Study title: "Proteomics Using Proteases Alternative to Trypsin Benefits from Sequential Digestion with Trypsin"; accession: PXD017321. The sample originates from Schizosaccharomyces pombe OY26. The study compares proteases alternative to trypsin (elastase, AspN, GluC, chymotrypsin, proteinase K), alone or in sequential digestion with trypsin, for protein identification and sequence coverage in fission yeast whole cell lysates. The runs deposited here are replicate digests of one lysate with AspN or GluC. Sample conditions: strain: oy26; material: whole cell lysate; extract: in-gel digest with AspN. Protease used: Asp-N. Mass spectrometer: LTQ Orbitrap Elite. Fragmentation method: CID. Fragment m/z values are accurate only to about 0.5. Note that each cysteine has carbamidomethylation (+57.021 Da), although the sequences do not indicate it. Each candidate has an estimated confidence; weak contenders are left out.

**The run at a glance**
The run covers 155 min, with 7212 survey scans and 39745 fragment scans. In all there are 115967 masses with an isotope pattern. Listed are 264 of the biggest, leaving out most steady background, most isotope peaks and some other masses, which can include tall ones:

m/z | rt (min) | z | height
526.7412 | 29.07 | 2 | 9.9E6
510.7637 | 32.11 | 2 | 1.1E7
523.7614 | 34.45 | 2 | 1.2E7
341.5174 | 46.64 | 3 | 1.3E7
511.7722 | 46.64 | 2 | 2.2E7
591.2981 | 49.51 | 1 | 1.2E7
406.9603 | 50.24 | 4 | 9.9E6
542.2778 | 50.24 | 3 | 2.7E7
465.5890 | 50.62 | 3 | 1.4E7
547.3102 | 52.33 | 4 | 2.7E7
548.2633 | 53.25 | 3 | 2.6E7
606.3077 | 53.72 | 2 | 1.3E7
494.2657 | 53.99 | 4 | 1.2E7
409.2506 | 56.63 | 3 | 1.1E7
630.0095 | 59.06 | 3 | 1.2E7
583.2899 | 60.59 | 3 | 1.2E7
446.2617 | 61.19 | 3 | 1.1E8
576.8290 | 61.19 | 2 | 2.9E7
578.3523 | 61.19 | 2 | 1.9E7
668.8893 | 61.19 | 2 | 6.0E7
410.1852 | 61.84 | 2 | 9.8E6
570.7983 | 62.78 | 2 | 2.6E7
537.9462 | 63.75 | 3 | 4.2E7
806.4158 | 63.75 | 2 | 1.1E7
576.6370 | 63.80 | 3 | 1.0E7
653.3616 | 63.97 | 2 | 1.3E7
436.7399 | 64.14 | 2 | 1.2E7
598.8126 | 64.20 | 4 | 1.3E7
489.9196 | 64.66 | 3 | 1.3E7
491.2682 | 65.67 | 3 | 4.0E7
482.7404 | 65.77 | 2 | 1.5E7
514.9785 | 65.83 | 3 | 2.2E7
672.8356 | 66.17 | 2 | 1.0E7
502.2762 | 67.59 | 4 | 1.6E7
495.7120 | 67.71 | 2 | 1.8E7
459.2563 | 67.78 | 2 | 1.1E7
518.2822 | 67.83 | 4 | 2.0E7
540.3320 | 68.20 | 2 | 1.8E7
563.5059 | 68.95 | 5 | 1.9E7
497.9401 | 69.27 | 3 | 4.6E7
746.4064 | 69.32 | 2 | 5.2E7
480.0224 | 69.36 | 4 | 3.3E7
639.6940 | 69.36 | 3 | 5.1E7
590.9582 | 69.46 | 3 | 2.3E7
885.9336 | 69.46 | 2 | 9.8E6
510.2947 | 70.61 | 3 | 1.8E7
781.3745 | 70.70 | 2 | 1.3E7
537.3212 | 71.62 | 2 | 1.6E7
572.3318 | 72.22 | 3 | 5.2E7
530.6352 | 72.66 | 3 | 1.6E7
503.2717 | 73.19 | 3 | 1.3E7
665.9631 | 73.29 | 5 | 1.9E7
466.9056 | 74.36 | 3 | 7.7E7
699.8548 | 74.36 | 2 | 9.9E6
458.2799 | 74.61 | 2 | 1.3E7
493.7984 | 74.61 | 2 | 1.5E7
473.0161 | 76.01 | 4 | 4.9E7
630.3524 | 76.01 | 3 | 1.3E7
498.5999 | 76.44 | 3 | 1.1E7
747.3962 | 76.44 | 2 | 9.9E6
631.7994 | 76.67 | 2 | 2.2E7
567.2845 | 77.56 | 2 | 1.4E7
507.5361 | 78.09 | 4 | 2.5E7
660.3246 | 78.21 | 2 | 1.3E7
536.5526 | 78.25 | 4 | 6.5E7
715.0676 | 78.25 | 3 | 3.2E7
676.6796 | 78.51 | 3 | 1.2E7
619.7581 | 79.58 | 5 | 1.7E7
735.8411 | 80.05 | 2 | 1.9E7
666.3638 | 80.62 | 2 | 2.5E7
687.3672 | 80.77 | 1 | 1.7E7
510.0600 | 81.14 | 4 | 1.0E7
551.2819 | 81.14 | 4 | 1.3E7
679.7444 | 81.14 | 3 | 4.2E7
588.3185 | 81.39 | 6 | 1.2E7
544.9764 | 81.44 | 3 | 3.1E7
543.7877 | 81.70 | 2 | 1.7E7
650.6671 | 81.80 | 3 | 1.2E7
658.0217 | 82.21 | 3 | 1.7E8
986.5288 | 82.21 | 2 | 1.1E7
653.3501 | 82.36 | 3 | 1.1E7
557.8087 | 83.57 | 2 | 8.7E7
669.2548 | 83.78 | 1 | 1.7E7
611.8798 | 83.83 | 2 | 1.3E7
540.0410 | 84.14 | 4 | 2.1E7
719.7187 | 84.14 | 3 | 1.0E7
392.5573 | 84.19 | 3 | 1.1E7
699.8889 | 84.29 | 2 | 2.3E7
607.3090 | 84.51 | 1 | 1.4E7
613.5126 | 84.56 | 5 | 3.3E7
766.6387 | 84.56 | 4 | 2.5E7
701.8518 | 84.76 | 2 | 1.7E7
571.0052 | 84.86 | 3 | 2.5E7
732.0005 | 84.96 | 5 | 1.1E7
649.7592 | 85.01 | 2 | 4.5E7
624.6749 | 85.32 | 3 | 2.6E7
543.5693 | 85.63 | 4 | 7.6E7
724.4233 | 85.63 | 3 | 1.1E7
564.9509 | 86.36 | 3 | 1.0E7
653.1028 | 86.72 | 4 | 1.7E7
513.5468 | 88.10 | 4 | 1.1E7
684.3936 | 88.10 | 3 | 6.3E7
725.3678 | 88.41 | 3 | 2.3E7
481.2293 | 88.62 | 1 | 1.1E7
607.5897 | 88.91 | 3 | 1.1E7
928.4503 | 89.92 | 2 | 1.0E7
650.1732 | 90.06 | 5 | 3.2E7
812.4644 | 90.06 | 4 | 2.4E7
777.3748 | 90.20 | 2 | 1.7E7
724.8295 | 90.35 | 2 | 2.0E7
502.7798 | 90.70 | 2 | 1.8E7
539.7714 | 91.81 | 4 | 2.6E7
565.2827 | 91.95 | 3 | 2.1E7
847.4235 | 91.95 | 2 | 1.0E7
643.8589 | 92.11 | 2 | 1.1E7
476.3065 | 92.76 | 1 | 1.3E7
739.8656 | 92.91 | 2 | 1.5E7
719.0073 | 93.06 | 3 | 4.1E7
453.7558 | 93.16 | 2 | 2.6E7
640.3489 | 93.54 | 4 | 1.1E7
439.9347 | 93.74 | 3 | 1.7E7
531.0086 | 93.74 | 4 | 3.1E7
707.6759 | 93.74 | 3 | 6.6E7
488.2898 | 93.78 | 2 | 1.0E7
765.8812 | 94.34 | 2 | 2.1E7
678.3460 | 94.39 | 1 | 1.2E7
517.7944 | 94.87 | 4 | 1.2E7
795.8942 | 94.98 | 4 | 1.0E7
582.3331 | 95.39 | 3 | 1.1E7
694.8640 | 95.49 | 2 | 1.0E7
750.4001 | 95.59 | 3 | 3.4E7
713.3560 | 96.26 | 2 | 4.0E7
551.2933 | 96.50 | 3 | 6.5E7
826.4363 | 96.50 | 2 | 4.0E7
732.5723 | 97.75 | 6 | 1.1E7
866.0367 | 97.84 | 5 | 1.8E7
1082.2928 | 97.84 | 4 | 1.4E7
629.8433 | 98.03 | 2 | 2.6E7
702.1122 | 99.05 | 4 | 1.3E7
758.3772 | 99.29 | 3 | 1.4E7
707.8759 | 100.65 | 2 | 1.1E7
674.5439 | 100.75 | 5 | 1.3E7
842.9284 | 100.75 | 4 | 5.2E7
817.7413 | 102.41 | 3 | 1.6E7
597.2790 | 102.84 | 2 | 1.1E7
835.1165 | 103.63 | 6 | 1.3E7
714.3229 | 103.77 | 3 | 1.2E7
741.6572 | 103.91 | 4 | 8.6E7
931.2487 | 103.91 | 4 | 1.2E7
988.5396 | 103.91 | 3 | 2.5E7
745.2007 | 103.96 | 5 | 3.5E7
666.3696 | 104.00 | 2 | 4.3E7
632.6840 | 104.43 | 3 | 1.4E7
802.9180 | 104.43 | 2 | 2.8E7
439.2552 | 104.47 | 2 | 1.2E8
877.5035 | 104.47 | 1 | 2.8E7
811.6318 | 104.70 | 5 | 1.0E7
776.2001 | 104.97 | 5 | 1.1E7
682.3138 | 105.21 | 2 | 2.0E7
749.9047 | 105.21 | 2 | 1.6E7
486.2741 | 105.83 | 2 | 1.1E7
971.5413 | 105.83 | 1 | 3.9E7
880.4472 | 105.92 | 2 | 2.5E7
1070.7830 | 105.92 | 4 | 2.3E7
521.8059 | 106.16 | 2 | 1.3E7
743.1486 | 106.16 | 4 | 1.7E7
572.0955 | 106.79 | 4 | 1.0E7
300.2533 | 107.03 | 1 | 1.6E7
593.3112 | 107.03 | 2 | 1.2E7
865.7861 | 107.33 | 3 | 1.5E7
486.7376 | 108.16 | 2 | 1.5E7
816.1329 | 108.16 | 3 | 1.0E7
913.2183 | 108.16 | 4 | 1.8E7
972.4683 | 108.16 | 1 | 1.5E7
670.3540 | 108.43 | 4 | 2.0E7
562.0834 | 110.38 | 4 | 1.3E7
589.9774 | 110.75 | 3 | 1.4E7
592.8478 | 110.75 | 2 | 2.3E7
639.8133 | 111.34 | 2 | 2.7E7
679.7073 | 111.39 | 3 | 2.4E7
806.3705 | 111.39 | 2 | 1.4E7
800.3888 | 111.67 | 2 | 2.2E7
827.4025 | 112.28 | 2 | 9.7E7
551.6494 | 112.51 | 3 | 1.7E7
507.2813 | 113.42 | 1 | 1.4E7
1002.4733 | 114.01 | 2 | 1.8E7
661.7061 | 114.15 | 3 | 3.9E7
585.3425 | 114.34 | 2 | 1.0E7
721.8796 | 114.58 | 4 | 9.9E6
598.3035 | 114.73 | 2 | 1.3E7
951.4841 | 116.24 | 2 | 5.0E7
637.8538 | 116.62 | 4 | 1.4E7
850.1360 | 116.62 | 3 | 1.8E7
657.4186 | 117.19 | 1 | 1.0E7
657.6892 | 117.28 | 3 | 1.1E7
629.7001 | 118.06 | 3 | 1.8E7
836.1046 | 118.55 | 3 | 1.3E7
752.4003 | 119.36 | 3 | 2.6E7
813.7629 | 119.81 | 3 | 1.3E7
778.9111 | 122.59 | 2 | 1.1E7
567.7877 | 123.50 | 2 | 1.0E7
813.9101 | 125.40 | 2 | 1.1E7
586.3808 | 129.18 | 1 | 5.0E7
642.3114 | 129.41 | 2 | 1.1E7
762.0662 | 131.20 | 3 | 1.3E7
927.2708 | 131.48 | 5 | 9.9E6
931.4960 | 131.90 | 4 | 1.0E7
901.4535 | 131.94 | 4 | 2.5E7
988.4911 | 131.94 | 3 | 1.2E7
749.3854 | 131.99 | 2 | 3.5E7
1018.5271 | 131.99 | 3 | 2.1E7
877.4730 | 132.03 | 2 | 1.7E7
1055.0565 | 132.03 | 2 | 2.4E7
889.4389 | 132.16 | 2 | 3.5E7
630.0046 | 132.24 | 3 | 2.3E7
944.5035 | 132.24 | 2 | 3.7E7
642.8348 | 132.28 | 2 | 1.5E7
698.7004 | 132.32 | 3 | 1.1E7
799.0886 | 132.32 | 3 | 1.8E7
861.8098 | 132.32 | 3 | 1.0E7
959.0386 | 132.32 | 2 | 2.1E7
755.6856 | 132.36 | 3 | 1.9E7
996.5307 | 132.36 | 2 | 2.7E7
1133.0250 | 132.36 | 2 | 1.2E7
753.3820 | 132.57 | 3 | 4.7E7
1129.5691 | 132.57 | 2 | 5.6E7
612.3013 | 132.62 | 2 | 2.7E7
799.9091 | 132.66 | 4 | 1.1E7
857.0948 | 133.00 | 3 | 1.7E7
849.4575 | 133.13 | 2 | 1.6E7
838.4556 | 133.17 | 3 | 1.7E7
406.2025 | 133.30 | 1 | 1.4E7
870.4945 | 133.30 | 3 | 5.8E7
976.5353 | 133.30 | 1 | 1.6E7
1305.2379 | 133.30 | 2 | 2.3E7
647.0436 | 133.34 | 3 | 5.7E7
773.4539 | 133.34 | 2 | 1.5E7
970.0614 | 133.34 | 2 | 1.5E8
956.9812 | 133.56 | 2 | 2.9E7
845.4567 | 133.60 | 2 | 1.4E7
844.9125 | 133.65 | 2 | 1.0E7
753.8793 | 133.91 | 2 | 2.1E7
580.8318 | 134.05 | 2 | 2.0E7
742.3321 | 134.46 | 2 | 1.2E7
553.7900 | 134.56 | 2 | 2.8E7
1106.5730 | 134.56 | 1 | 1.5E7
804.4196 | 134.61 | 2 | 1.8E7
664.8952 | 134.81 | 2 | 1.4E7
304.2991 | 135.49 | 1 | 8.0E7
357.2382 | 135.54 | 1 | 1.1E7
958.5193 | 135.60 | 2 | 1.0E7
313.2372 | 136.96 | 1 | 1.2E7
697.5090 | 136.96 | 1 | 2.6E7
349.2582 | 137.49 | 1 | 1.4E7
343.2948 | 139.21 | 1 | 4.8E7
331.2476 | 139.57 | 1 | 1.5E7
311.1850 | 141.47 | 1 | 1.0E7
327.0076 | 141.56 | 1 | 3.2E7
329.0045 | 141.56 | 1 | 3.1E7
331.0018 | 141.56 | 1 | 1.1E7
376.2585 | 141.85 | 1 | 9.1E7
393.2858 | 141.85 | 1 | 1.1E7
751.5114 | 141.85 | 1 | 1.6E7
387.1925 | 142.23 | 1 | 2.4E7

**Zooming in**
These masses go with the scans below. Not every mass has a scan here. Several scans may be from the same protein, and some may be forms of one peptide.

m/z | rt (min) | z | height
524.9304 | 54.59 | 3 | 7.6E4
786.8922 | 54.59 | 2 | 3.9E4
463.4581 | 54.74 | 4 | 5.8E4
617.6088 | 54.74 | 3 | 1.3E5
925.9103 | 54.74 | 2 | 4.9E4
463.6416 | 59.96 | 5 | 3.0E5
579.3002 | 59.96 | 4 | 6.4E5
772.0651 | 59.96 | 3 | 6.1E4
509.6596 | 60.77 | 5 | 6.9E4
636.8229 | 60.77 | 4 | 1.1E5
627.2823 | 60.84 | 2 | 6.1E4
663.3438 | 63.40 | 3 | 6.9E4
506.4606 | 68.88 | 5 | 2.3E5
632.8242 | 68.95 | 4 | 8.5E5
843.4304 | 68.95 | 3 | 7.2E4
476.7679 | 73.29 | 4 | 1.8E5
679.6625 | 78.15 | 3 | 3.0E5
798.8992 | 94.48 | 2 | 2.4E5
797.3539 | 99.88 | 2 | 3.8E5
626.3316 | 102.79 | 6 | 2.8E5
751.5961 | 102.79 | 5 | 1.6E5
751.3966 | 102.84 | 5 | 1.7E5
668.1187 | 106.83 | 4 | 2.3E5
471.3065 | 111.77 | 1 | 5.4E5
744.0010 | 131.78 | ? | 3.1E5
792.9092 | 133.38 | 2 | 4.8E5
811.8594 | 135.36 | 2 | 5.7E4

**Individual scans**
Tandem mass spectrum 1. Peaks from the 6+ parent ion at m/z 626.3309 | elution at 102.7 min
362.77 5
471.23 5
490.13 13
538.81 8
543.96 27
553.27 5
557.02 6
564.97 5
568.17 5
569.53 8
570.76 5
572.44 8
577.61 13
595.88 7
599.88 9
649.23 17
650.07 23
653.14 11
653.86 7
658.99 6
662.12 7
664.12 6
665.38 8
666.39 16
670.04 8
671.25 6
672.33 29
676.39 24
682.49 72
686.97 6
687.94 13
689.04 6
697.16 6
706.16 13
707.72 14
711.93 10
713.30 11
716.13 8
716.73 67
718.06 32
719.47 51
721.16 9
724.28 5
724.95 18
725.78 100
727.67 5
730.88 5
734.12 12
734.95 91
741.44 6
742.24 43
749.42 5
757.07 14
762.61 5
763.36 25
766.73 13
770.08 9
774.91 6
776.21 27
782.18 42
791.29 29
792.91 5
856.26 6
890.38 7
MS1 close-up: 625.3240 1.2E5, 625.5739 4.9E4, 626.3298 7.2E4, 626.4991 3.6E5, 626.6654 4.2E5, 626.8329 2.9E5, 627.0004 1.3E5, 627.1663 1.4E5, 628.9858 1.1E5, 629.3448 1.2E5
Peptide call: DEKKFNPFMCLGLESVQKAVGSSDPITVMKKLR
Reliability: 99%
Protein: Probable hydroxyacylglutathione hydrolase glo2 (glo2, Q9UT36)
Fragment ions:
- 577.61: y16+++
- 649.23: b10++
- 682.49: y19+++
- 687.94: y12++
- 706.16: b11++
- 716.73: y13++
- 718.06: b18+++

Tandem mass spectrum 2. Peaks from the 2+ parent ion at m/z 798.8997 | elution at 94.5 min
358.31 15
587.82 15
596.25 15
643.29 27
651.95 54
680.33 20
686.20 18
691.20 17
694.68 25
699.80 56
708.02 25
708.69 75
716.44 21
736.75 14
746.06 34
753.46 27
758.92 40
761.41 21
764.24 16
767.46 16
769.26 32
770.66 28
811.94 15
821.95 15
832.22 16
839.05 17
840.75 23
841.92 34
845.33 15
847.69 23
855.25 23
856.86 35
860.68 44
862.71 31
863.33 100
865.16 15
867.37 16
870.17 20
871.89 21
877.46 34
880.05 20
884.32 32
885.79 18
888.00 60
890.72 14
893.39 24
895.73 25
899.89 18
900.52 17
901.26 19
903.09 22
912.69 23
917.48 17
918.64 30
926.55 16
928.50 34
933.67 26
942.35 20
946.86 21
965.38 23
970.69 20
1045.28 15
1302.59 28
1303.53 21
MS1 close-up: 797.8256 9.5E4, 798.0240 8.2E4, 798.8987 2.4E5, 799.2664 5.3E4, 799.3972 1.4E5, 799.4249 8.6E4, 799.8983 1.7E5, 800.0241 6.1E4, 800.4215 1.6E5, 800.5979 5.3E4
Peptide call: DELLNQGFKEQIY
Reliability: 99%
Protein: ATP-dependent RNA helicase fal1 (tif412, Q10055)
Fragment ions:
- 358.31: b3
- 651.95: b11++
- 680.33: y5
- 867.37: y7-NH3
- 884.32: y7
- 917.48: b8
- 1302.59: b11
- 1303.53: b11 isotope

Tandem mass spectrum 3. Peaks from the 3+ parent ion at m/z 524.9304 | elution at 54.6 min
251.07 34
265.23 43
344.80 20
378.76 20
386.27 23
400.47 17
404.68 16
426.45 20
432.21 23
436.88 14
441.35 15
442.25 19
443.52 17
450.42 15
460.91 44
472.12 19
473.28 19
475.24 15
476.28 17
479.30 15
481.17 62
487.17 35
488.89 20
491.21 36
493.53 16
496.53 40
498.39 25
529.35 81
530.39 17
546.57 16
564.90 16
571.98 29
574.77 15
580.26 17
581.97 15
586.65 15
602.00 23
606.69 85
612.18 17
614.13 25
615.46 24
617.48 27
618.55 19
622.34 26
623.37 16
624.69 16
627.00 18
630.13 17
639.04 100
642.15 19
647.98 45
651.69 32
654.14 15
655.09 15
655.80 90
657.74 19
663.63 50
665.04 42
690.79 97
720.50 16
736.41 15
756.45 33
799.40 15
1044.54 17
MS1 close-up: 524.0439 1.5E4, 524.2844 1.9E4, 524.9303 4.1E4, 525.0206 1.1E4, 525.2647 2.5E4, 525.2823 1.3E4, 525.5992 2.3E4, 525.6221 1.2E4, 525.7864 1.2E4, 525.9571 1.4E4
Peptide call: DYGQHVVSGTPGRVT
Reliability: 99%
Protein: ATP-dependent RNA helicase fal1 (tif412, Q10055)
Fragment ions:
- 251.07: a2
- 265.23: y5++
- 400.47: b7++
- 432.21: y4
- 472.12: b9++
- 487.17: y10++
- 529.35: y5
- 530.39: y5 isotope
- 647.98: y13++
- 799.40: b7
- 1044.54: b10

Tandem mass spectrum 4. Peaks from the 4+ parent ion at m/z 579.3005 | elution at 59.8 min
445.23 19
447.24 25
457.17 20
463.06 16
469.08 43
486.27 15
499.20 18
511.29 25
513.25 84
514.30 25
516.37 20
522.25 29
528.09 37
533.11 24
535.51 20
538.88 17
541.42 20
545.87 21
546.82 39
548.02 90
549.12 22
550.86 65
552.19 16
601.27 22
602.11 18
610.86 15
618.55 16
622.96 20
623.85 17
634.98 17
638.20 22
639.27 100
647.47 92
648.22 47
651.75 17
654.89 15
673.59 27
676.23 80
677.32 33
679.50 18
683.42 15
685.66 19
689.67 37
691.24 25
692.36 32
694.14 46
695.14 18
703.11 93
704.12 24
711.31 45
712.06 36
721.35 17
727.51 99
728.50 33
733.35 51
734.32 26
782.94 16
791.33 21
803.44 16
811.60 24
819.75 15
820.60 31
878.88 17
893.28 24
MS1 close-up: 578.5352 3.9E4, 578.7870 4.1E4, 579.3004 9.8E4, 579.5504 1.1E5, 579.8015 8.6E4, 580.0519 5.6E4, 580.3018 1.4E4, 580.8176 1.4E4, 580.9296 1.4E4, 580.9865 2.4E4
Peptide call: DARVAYGCQQAYKMNILKKG
Reliability: 99%
Protein: Pyruvate kinase (pyk1, Q10208)
Fragment ions:
- 445.23: y4
- 513.25: b5
- 514.30: b5 isotope
- 528.09: y13+++
- 610.86: b11++
- 647.47: y11++
- 676.23: b6
- 677.32: b6 isotope
- 692.36: b12++
- 711.31: y12++
- 733.35: b7
- 734.32: b7 isotope
- 791.33: y13++
- 803.44: y7
- 878.88: b15++
- 893.28: b8

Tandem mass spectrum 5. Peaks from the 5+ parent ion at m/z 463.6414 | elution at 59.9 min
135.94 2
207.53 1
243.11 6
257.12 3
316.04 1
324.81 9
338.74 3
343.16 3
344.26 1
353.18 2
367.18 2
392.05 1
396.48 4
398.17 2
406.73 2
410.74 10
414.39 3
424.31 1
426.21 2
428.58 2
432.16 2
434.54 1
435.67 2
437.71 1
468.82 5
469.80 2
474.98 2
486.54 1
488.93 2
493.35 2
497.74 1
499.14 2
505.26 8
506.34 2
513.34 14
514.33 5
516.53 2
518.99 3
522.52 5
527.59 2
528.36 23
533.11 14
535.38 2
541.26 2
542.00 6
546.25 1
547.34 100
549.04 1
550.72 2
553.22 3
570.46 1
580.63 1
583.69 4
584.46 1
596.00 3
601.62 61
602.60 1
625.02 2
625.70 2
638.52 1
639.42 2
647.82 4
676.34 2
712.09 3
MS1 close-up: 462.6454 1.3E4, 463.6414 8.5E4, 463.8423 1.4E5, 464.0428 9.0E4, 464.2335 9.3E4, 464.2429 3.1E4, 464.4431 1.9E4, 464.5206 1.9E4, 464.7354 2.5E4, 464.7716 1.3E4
Peptide call: DARVAYGCQQAYKMNILKKG
Reliability: 90%
Protein: Pyruvate kinase (pyk1, Q10208)
Fragment ions:
- 135.94: immonium Y
- 343.16: b3
- 513.34: b5
- 514.33: b5 isotope
- 528.36: y13+++
- 547.34: y14+++
- 601.62: y15+++

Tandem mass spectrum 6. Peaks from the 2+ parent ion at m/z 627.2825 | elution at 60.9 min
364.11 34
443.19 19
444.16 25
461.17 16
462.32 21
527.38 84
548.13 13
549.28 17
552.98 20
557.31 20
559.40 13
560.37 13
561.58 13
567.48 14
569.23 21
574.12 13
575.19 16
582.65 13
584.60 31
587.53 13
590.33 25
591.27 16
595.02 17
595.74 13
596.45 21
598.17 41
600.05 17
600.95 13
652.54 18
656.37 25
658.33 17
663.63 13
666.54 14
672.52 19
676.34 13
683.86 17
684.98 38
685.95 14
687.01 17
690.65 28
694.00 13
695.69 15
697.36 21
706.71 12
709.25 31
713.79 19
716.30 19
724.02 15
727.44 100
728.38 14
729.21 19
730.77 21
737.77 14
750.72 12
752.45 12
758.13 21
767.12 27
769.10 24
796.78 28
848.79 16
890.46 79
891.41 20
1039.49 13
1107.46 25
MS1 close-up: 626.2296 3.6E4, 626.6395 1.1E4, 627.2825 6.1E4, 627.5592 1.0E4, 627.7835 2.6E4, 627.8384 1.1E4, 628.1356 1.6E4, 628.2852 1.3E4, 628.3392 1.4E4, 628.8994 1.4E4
Peptide call: DVDARVAYGCQ
Reliability: 99%
Protein: Pyruvate kinase (pyk1, Q10208)
Fragment ions:
- 364.11: y3
- 527.38: y4
- 557.31: b5
- 598.17: y5
- 656.37: b6
- 697.36: y6
- 727.44: b7
- 728.38: b7 isotope
- 890.46: b8
- 891.41: b8 isotope
- 1039.49: y9
- 1107.46: b10

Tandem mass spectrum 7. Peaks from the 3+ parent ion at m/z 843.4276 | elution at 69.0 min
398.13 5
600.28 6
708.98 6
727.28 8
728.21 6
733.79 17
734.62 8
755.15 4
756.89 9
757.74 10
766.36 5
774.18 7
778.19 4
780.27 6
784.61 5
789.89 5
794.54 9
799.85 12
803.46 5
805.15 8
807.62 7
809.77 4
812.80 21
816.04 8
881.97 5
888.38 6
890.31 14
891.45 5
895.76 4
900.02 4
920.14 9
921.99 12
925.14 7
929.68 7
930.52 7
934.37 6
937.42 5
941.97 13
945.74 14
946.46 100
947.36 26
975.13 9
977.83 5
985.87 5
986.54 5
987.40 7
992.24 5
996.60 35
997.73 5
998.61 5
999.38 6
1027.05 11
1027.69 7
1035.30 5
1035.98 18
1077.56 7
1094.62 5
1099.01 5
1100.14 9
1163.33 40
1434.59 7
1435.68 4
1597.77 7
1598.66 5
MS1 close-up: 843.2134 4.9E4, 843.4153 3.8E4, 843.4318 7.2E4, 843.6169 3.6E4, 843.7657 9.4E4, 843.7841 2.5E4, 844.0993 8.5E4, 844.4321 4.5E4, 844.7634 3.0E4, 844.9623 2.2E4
Compared with scan 4, the neutral mass is about 214.09 Da heavier. Recurring here: scan 4's y7. Moved by the same mass, divided by the ion's charge: scan 4's b5 to 727.28 (b7 here), b6 to 890.31 (b8 here), b12++ to 799.85 (b14++ here), b15++ to 985.87 (b17++ here).
Peptide call: DVDARVAYGCQQAYKMNILKKG
Reliability: 99%
Protein: Pyruvate kinase (pyk1, Q10208)
Fragment ions:
- 727.28: b7
- 733.79: y19+++
- 799.85: b14++
- 803.46: y7
- 890.31: b8
- 891.45: b8 isotope
- 920.14: b16-H2O++
- 985.87: b17++
- 1077.56: y9-NH3
- 1094.62: y9
- 1099.01: b19++
- 1100.14: y19++
- 1163.33: b20++
- 1434.59: b13
- 1435.68: b13 isotope
- 1597.77: b14
- 1598.66: b14 isotope

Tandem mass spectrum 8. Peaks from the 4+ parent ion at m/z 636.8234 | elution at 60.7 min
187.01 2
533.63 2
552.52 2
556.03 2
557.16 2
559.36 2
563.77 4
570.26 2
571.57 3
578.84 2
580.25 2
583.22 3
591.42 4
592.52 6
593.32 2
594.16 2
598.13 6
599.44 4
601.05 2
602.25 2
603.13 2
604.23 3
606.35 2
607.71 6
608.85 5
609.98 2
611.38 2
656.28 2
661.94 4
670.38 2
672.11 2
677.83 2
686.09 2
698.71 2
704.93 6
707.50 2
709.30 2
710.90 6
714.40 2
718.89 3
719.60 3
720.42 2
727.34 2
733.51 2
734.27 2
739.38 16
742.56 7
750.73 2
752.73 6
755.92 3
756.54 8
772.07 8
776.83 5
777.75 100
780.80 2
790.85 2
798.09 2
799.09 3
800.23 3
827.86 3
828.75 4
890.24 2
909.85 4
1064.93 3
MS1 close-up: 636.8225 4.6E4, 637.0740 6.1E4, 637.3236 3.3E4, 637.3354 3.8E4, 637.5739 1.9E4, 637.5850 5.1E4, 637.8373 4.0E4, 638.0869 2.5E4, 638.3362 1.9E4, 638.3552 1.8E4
Compared with scan 6, the neutral mass is about 1290.71 Da heavier. The peaks in common include that scan's b5, b6 and b7.
Peptide call: DVDARVAYGCQQAYKM[+15.9949]NILKKG
Reliability: 99%
Protein: Pyruvate kinase (pyk1, Q10208)
Fragment ions:
- 557.16: b5
- 656.28: b6
- 719.60: y12++
- 727.34: b7
- 739.38: y19+++
- 777.75: y20+++
- 827.86: y14++

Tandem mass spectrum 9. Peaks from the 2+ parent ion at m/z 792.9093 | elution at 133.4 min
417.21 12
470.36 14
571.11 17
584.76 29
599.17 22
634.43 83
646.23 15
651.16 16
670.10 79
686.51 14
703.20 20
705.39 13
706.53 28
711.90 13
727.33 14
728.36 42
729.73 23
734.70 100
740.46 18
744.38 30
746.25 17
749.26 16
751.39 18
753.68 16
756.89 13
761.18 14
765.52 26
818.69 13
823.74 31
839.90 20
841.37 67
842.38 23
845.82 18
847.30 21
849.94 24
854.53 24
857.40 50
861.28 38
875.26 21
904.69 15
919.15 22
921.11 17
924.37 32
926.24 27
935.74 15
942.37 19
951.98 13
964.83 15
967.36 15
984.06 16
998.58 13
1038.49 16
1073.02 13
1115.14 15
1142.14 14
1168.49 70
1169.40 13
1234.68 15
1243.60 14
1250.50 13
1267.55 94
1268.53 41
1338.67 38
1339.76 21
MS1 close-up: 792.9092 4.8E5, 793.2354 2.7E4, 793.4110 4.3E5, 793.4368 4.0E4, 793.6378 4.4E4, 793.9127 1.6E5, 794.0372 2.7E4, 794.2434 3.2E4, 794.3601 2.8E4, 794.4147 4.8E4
Peptide call: DILQEEINNVVAEV
Reliability: 99%
Protein: Probable ubiquitin carboxyl-terminal hydrolase 2 (ubp2, Q9P3U0)
Fragment ions:
- 417.21: y4
- 599.17: b5
- 727.33: y7-NH3
- 728.36: b6
- 744.38: y7
- 841.37: b7
- 842.38: b7 isotope
- 857.40: y8
- 1168.49: b10
- 1169.40: b10 isotope
- 1243.60: y11
- 1250.50: b11-NH3
- 1267.55: b11
- 1268.53: b11 isotope
- 1338.67: b12
- 1339.76: b12 isotope

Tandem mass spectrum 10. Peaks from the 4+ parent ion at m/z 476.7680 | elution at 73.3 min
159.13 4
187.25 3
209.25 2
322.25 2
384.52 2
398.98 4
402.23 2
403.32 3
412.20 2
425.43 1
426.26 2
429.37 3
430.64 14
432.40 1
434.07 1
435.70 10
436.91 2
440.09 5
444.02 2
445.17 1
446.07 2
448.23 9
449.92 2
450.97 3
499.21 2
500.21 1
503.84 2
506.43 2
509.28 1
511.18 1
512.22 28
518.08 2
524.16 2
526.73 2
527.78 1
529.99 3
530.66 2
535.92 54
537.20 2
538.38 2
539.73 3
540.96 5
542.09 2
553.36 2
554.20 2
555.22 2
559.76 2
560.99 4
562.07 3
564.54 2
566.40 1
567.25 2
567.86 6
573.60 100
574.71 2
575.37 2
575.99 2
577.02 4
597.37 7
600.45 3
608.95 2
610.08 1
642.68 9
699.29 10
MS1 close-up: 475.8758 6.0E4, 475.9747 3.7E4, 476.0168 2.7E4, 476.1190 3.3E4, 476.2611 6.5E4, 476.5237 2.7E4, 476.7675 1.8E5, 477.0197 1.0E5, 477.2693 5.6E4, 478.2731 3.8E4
Peptide call: DALAHIYNLRKSSFLR
Reliability: 95%
Protein: Probable ubiquitin carboxyl-terminal hydrolase 2 (ubp2, Q9P3U0)
Fragment ions:
- 159.13: a2
- 187.25: b2
- 503.84: y8++
- 512.22: y12+++
- 535.92: y13+++
- 560.99: y9++
- 573.60: y14+++
- 642.68: y10++
- 699.29: y11++

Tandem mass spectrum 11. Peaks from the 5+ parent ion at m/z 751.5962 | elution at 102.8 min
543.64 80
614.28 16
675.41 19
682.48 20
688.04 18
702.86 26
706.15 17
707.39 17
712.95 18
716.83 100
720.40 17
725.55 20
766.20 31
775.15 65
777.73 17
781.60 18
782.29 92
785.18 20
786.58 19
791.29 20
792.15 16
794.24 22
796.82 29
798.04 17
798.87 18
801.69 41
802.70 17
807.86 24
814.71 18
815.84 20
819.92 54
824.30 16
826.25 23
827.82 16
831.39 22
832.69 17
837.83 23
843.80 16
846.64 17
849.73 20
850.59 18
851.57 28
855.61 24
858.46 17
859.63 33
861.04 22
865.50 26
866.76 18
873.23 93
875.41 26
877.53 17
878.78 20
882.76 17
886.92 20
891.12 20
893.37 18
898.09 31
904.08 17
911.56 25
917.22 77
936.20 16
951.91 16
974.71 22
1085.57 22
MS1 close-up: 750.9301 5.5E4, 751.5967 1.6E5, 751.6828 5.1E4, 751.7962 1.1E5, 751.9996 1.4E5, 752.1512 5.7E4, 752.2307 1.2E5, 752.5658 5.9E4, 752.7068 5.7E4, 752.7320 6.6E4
Peptide call: DEKKFNPFMCLGLESVQKAVGSSDPITVMKKLR with an M+1 precursor
Reliability: 80%
Protein: Probable hydroxyacylglutathione hydrolase glo2 (glo2, Q9UT36), if the peptide is right
Fragment ions:
- 675.41: y5
- 766.20: y14++
- 801.69: y15++
- 865.50: y16++
- 875.41: y7
- 1085.57: y9

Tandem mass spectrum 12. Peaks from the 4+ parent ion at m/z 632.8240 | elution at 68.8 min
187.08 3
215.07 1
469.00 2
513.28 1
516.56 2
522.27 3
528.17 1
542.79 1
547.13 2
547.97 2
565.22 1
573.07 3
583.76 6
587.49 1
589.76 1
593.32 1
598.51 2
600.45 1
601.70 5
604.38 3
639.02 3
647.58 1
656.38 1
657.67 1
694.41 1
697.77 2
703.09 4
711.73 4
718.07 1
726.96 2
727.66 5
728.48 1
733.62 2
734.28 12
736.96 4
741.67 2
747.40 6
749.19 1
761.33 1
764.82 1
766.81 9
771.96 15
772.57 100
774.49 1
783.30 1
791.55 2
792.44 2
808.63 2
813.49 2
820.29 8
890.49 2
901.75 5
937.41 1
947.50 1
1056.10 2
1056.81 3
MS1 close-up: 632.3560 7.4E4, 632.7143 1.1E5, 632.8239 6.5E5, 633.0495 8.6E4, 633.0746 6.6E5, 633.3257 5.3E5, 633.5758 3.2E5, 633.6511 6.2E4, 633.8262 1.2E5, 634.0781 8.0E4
Compared with scan 8, the neutral mass is about 16.00 Da lighter. Moved by the same mass, divided by the ion's charge: scan 8's y12++ to 711.73, y14++ to 820.29, y20+++ to 771.96.
Peptide call: DVDARVAYGCQQAYKMNILKKG
Reliability: 99%
Protein: Pyruvate kinase (pyk1, Q10208)
Fragment ions:
- 547.13: y14+++
- 547.97: y9++
- 711.73: y12++
- 771.96: y20+++
- 791.55: y13++
- 820.29: y14++
- 901.75: y15++

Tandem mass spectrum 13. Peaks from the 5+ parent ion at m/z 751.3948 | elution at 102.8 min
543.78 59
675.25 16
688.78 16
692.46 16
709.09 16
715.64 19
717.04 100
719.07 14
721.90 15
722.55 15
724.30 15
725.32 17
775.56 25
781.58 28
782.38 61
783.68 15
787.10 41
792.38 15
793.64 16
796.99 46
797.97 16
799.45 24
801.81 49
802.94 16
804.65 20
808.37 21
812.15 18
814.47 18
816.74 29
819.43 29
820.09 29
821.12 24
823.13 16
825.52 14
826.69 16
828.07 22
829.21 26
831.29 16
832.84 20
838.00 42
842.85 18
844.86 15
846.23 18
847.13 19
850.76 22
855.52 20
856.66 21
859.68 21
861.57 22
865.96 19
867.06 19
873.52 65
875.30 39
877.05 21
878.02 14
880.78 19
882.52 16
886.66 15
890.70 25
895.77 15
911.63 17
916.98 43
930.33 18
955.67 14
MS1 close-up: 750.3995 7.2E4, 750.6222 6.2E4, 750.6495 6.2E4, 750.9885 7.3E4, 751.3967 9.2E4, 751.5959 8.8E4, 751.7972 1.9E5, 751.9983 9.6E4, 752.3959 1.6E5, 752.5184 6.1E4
Peptide call: DEKKFNPFMCLGLESVQKAVGSSDPITVMKKLR
Reliability: 90%
Protein: Probable hydroxyacylglutathione hydrolase glo2 (glo2, Q9UT36)
Fragment ions:
- 875.30: y7

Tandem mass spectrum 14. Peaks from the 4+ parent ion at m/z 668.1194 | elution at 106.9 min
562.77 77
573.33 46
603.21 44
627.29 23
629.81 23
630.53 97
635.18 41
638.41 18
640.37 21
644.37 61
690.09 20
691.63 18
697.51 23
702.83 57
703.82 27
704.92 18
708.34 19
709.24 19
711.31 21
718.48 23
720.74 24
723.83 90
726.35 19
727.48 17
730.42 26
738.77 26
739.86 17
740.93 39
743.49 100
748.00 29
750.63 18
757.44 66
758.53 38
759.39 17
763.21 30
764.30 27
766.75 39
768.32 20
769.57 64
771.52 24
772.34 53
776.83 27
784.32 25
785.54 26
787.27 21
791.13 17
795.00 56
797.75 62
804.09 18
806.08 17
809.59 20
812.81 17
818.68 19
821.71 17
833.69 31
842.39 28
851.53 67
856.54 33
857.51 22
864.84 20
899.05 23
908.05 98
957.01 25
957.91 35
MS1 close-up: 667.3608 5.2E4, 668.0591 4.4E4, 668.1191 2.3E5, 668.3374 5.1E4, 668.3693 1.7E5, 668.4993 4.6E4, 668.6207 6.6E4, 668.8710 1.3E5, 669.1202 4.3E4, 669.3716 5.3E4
Peptide call: DEQKLNLYLARNELIVLANHFR
Reliability: 90%
Protein: Probable ubiquitin carboxyl-terminal hydrolase 2 (ubp2, Q9P3U0)
Fragment ions:
- 573.33: y4
- 644.37: y5
- 757.44: y6
- 758.53: y6 isotope
- 766.75: y19+++
- 833.69: y14++
- 856.54: y7
- 857.51: y7 isotope
- 957.01: b16++

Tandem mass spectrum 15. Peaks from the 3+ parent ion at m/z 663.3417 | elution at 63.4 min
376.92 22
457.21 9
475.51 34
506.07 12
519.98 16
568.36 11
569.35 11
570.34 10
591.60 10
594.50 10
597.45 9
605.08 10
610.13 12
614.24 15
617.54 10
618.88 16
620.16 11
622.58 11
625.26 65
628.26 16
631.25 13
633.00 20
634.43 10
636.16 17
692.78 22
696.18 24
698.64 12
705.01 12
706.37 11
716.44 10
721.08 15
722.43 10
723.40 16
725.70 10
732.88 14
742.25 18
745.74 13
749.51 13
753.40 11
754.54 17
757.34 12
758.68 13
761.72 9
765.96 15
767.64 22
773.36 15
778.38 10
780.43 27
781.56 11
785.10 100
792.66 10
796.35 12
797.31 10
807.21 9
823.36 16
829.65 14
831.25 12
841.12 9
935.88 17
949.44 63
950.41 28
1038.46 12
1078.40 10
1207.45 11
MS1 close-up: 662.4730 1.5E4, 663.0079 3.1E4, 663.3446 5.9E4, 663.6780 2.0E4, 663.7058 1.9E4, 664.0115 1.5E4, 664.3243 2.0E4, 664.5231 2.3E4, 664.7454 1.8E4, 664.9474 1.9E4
Peptide call: DRGKPLIEEPEENYGIK with an M+1 precursor
Reliability: 99%
Protein: Probable ubiquitin carboxyl-terminal hydrolase 2 (ubp2, Q9P3U0)
Fragment ions:
- 457.21: b4
- 475.51: y8++
- 519.98: b9++
- 568.36: b10++
- 594.50: y5
- 633.00: b11++
- 706.37: y6-NH3
- 723.40: y6
- 754.54: b13++
- 765.96: y13++
- 780.43: b7
- 781.56: b7 isotope
- 949.44: y8
- 950.41: y8 isotope
- 1038.46: b9
- 1078.40: y9
- 1207.45: y10

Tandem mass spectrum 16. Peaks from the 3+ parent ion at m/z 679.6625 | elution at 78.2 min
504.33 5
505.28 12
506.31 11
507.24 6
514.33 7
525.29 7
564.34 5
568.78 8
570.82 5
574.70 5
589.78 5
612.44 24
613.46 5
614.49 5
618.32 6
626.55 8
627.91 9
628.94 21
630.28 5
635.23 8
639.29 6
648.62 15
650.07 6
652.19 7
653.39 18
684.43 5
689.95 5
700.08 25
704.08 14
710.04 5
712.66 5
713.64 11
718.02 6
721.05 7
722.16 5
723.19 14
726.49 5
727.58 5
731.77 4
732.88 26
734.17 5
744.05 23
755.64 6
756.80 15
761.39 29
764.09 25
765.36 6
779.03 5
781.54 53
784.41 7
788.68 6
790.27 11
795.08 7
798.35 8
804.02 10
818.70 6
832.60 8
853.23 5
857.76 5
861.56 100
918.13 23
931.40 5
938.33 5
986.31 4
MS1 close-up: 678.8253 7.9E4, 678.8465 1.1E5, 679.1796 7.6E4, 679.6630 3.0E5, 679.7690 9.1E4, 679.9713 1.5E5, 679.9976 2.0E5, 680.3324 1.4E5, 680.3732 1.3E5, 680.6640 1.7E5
Peptide call: DSICYYVSSPSKRAVFTG
Reliability: 99%
Protein: Probable hydroxyacylglutathione hydrolase glo2 (glo2, Q9UT36)
Fragment ions:
- 568.78: y11++
- 612.44: y16+++
- 639.29: b5
- 700.08: y13++
- 761.39: y7-NH3
- 781.54: y14++
- 861.56: y15++
- 918.13: y16++

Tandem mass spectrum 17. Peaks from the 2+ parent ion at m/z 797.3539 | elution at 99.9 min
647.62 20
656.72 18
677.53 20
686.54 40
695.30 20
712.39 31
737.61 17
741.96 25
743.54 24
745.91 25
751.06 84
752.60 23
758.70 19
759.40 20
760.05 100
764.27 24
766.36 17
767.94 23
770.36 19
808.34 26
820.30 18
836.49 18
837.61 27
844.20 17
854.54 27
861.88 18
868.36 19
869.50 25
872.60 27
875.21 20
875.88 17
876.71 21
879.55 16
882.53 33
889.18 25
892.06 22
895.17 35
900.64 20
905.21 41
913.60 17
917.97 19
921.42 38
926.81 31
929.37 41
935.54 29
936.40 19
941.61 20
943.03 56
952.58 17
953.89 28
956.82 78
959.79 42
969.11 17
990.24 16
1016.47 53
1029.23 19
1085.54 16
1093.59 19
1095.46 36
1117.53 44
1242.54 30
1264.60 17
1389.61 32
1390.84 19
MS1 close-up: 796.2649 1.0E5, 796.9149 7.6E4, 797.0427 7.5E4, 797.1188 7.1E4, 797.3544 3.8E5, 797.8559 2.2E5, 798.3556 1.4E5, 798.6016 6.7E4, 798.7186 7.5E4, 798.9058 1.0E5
Peptide call: DTLFTSGCGRFFEG
Reliability: 99%
Protein: Probable hydroxyacylglutathione hydrolase glo2 (glo2, Q9UT36)
Fragment ions:
- 712.39: y6
- 760.05: b13++
- 872.60: y7
- 882.53: b8
- 921.42: b9-H2O
- 929.37: y8
- 1016.47: y9
- 1095.46: b10
- 1117.53: y10
- 1242.54: b11
- 1264.60: y11
- 1389.61: b12

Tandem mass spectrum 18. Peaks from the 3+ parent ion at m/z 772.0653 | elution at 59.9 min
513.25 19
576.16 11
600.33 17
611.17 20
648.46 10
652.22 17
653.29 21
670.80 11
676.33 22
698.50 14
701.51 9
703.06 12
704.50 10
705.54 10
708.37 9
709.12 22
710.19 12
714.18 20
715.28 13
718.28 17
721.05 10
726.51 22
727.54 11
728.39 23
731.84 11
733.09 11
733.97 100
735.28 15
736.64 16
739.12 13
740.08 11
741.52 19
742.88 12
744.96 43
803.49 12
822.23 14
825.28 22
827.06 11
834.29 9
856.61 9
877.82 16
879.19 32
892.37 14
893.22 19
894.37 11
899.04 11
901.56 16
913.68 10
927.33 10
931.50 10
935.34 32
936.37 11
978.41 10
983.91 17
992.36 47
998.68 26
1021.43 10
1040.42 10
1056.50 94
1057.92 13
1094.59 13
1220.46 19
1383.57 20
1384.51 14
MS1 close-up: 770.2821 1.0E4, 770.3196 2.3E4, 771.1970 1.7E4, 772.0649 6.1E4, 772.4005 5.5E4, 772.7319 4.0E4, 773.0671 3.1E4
The same neutral mass as scan 4, at another charge and at about the same time. Recurring here: that scan's b5, b6, b15++ and y7.
Peptide call: DARVAYGCQQAYKMNILKKG
Reliability: 99%
Protein: Pyruvate kinase (pyk1, Q10208)
Fragment ions:
- 513.25: b5
- 676.33: b6
- 733.97: y19+++
- 803.49: y7
- 879.19: b15++
- 901.56: y15++
- 931.50: y8
- 935.34: b16++
- 992.36: b17++
- 1021.43: b9
- 1056.50: b18++
- 1094.59: y9
- 1220.46: b11
- 1383.57: b12
- 1384.51: b12 isotope

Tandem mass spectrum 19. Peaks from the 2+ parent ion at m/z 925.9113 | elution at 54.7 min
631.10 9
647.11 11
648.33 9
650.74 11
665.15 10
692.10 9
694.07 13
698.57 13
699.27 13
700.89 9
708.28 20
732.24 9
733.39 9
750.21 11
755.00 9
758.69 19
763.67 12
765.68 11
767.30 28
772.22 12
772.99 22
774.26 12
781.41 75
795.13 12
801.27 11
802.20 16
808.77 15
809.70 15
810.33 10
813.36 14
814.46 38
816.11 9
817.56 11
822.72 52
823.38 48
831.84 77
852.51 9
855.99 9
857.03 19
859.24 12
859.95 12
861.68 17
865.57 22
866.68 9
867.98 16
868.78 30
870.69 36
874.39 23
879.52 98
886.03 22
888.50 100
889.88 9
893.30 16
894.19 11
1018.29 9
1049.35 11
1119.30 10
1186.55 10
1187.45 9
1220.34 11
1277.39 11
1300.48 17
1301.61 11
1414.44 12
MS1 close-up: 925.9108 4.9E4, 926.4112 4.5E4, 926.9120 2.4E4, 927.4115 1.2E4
Peptide call: DFCKNHESTTGHFTIG
Reliability: 99%
Protein: Probable hydroxyacylglutathione hydrolase glo2 (glo2, Q9UT36)
Fragment ions:
- 647.11: b5-H2O
- 665.15: b5
- 732.24: y7
- 774.26: a6
- 781.41: b13++
- 802.20: b6
- 831.84: b14++
- 868.78: y15++
- 888.50: b15++
- 1018.29: b8
- 1049.35: y10
- 1119.30: b9
- 1186.55: y11
- 1187.45: y11 isotope
- 1220.34: b10
- 1277.39: b11
- 1300.48: y12
- 1301.61: y12 isotope
- 1414.44: b12

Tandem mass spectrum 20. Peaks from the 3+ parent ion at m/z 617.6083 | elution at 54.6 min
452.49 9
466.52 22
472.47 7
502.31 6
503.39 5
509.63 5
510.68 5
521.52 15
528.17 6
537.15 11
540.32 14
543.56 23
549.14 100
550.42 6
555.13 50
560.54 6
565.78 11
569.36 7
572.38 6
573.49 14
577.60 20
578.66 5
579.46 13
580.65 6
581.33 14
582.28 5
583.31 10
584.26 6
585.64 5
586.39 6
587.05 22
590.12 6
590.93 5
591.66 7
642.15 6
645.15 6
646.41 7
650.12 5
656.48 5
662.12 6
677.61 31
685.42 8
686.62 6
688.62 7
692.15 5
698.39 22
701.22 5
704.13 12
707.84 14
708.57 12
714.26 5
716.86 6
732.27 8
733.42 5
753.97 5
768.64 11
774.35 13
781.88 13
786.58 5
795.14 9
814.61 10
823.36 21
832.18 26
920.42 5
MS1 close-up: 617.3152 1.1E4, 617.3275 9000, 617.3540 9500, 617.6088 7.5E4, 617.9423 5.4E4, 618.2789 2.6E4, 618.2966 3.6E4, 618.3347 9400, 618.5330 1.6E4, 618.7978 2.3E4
Peptide call: DFCKNHESTTGHFTIG
Reliability: 90%
Protein: Probable hydroxyacylglutathione hydrolase glo2 (glo2, Q9UT36)
Fragment ions:
- 521.52: b13+++
- 555.13: b14+++
- 579.46: y15+++
- 707.84: b12++
- 732.27: y7
- 774.35: a6
- 795.14: y14++
- 832.18: b14++
- 920.42: y9

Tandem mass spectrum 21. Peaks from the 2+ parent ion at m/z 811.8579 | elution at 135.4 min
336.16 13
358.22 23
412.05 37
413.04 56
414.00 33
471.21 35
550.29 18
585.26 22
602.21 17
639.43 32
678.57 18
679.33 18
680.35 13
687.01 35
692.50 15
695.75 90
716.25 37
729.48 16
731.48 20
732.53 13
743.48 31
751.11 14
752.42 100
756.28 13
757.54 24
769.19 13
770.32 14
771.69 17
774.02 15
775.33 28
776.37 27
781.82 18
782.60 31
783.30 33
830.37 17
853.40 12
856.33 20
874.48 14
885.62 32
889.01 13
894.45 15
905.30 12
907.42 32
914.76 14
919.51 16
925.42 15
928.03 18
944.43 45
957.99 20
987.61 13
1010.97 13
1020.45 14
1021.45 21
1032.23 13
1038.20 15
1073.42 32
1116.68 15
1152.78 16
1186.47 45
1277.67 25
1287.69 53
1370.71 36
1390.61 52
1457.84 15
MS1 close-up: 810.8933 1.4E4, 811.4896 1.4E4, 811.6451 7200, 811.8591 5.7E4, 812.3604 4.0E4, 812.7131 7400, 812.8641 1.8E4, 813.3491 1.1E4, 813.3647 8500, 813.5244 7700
Peptide call: [+42.0106]-ADEIMENVELTTSE
Reliability: 98%
Protein: ATP-dependent RNA helicase fal1 (tif412, Q10055)
Fragment ions:
- 336.16: y3
- 358.22: b3
- 471.21: b4
- 550.29: y5
- 602.21: b5
- 731.48: b6
- 874.48: y8-H2O
- 944.43: b8
- 1021.45: y9
- 1073.42: b9
- 1186.47: b10
- 1287.69: b11
- 1370.71: b12-H2O

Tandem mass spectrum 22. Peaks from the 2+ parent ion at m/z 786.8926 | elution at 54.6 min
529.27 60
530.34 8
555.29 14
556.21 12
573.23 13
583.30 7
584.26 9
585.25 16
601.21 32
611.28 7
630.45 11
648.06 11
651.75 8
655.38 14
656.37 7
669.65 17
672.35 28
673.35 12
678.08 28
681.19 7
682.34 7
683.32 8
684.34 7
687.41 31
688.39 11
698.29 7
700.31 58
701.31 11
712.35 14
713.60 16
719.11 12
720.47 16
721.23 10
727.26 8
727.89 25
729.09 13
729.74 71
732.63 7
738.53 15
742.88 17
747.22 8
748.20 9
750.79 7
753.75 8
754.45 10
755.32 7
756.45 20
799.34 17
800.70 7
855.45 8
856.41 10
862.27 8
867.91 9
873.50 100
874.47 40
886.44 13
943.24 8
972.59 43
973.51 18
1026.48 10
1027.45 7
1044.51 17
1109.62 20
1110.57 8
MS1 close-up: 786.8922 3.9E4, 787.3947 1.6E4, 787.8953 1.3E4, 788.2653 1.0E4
The same neutral mass as scan 3, at another charge and at about the same time. The peaks in common include scan 3's b7, b10, y5 and y13++.
Peptide call: DYGQHVVSGTPGRVT
Reliability: 99%
Protein: ATP-dependent RNA helicase fal1 (tif412, Q10055)
Fragment ions:
- 529.27: y5
- 530.34: y5 isotope
- 555.29: y11++
- 573.23: a5
- 583.30: b5-H2O
- 584.26: b5-NH3
- 601.21: b5
- 630.45: y6
- 648.06: y13++
- 672.35: a6
- 683.32: b6-NH3
- 687.41: y7
- 688.39: y7 isotope
- 700.31: b6
- 701.31: b6 isotope
- 729.74: y14++
- 756.45: y8-H2O
- 799.34: b7
- 855.45: y9-H2O
- 873.50: y9
- 874.47: y9 isotope
- 886.44: b8
- 972.59: y10
- 973.51: y10 isotope
- 1026.48: b10-H2O
- 1044.51: b10
- 1109.62: y11
- 1110.57: y11 isotope

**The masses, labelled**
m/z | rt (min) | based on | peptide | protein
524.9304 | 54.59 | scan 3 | DYGQHVVSGTPGRVT | tif412
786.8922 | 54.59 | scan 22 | DYGQHVVSGTPGRVT | tif412
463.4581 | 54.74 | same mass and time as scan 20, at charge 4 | DFCKNHESTTGHFTIG | glo2
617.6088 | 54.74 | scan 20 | DFCKNHESTTGHFTIG | glo2
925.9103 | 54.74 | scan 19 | DFCKNHESTTGHFTIG | glo2
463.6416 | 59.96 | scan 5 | DARVAYGCQQAYKMNILKKG | pyk1
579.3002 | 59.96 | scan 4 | DARVAYGCQQAYKMNILKKG | pyk1
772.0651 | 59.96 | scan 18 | DARVAYGCQQAYKMNILKKG | pyk1
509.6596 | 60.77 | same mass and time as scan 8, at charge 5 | DVDARVAYGCQQAYKM[+15.9949]NILKKG | pyk1
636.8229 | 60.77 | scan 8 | DVDARVAYGCQQAYKM[+15.9949]NILKKG | pyk1
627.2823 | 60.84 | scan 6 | DVDARVAYGCQ | pyk1
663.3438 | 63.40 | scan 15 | DRGKPLIEEPEENYGIK with an M+1 precursor | ubp2
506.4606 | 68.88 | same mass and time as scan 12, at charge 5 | DVDARVAYGCQQAYKMNILKKG | pyk1
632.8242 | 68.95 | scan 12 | DVDARVAYGCQQAYKMNILKKG | pyk1
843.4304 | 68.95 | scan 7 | DVDARVAYGCQQAYKMNILKKG | pyk1
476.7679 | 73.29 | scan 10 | DALAHIYNLRKSSFLR | ubp2
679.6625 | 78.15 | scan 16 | DSICYYVSSPSKRAVFTG | glo2
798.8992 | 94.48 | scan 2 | DELLNQGFKEQIY | tif412
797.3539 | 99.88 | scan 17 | DTLFTSGCGRFFEG | glo2
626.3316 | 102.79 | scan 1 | DEKKFNPFMCLGLESVQKAVGSSDPITVMKKLR | glo2
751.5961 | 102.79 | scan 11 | DEKKFNPFMCLGLESVQKAVGSSDPITVMKKLR with an M+1 precursor (uncertain) | glo2, if the peptide is right
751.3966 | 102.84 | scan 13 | DEKKFNPFMCLGLESVQKAVGSSDPITVMKKLR | glo2
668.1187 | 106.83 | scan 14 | DEQKLNLYLARNELIVLANHFR | ubp2
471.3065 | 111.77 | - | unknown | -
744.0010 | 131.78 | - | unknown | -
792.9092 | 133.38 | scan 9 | DILQEEINNVVAEV | ubp2
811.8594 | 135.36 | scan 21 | [+42.0106]-ADEIMENVELTTSE | tif412

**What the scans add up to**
- Scans 1, 13, 16, 17, 19 and 20: 4 peptides of Probable hydroxyacylglutathione hydrolase glo2 (glo2, Q9UT36). These scans cover residues 121-152 and 202-250 of its 256 residues. Scan 11 may belong here too.
- Scans 2, 3, 21 and 22: 3 peptides of ATP-dependent RNA helicase fal1 (tif412, Q10055). These scans cover residues 2-15, 137-151 and 173-185 of its 394 residues.
- Scans 4, 5, 6, 7, 8, 12 and 18: 3 peptides of Pyruvate kinase (pyk1, Q10208). These scans cover residues 463-484 of its 509 residues.
- Scans 9, 10, 14 and 15: 4 peptides of Probable ubiquitin carboxyl-terminal hydrolase 2 (ubp2, Q9P3U0). These scans cover residues 78-94, 254-275, 364-379 and 1021-1034 of its 1141 residues.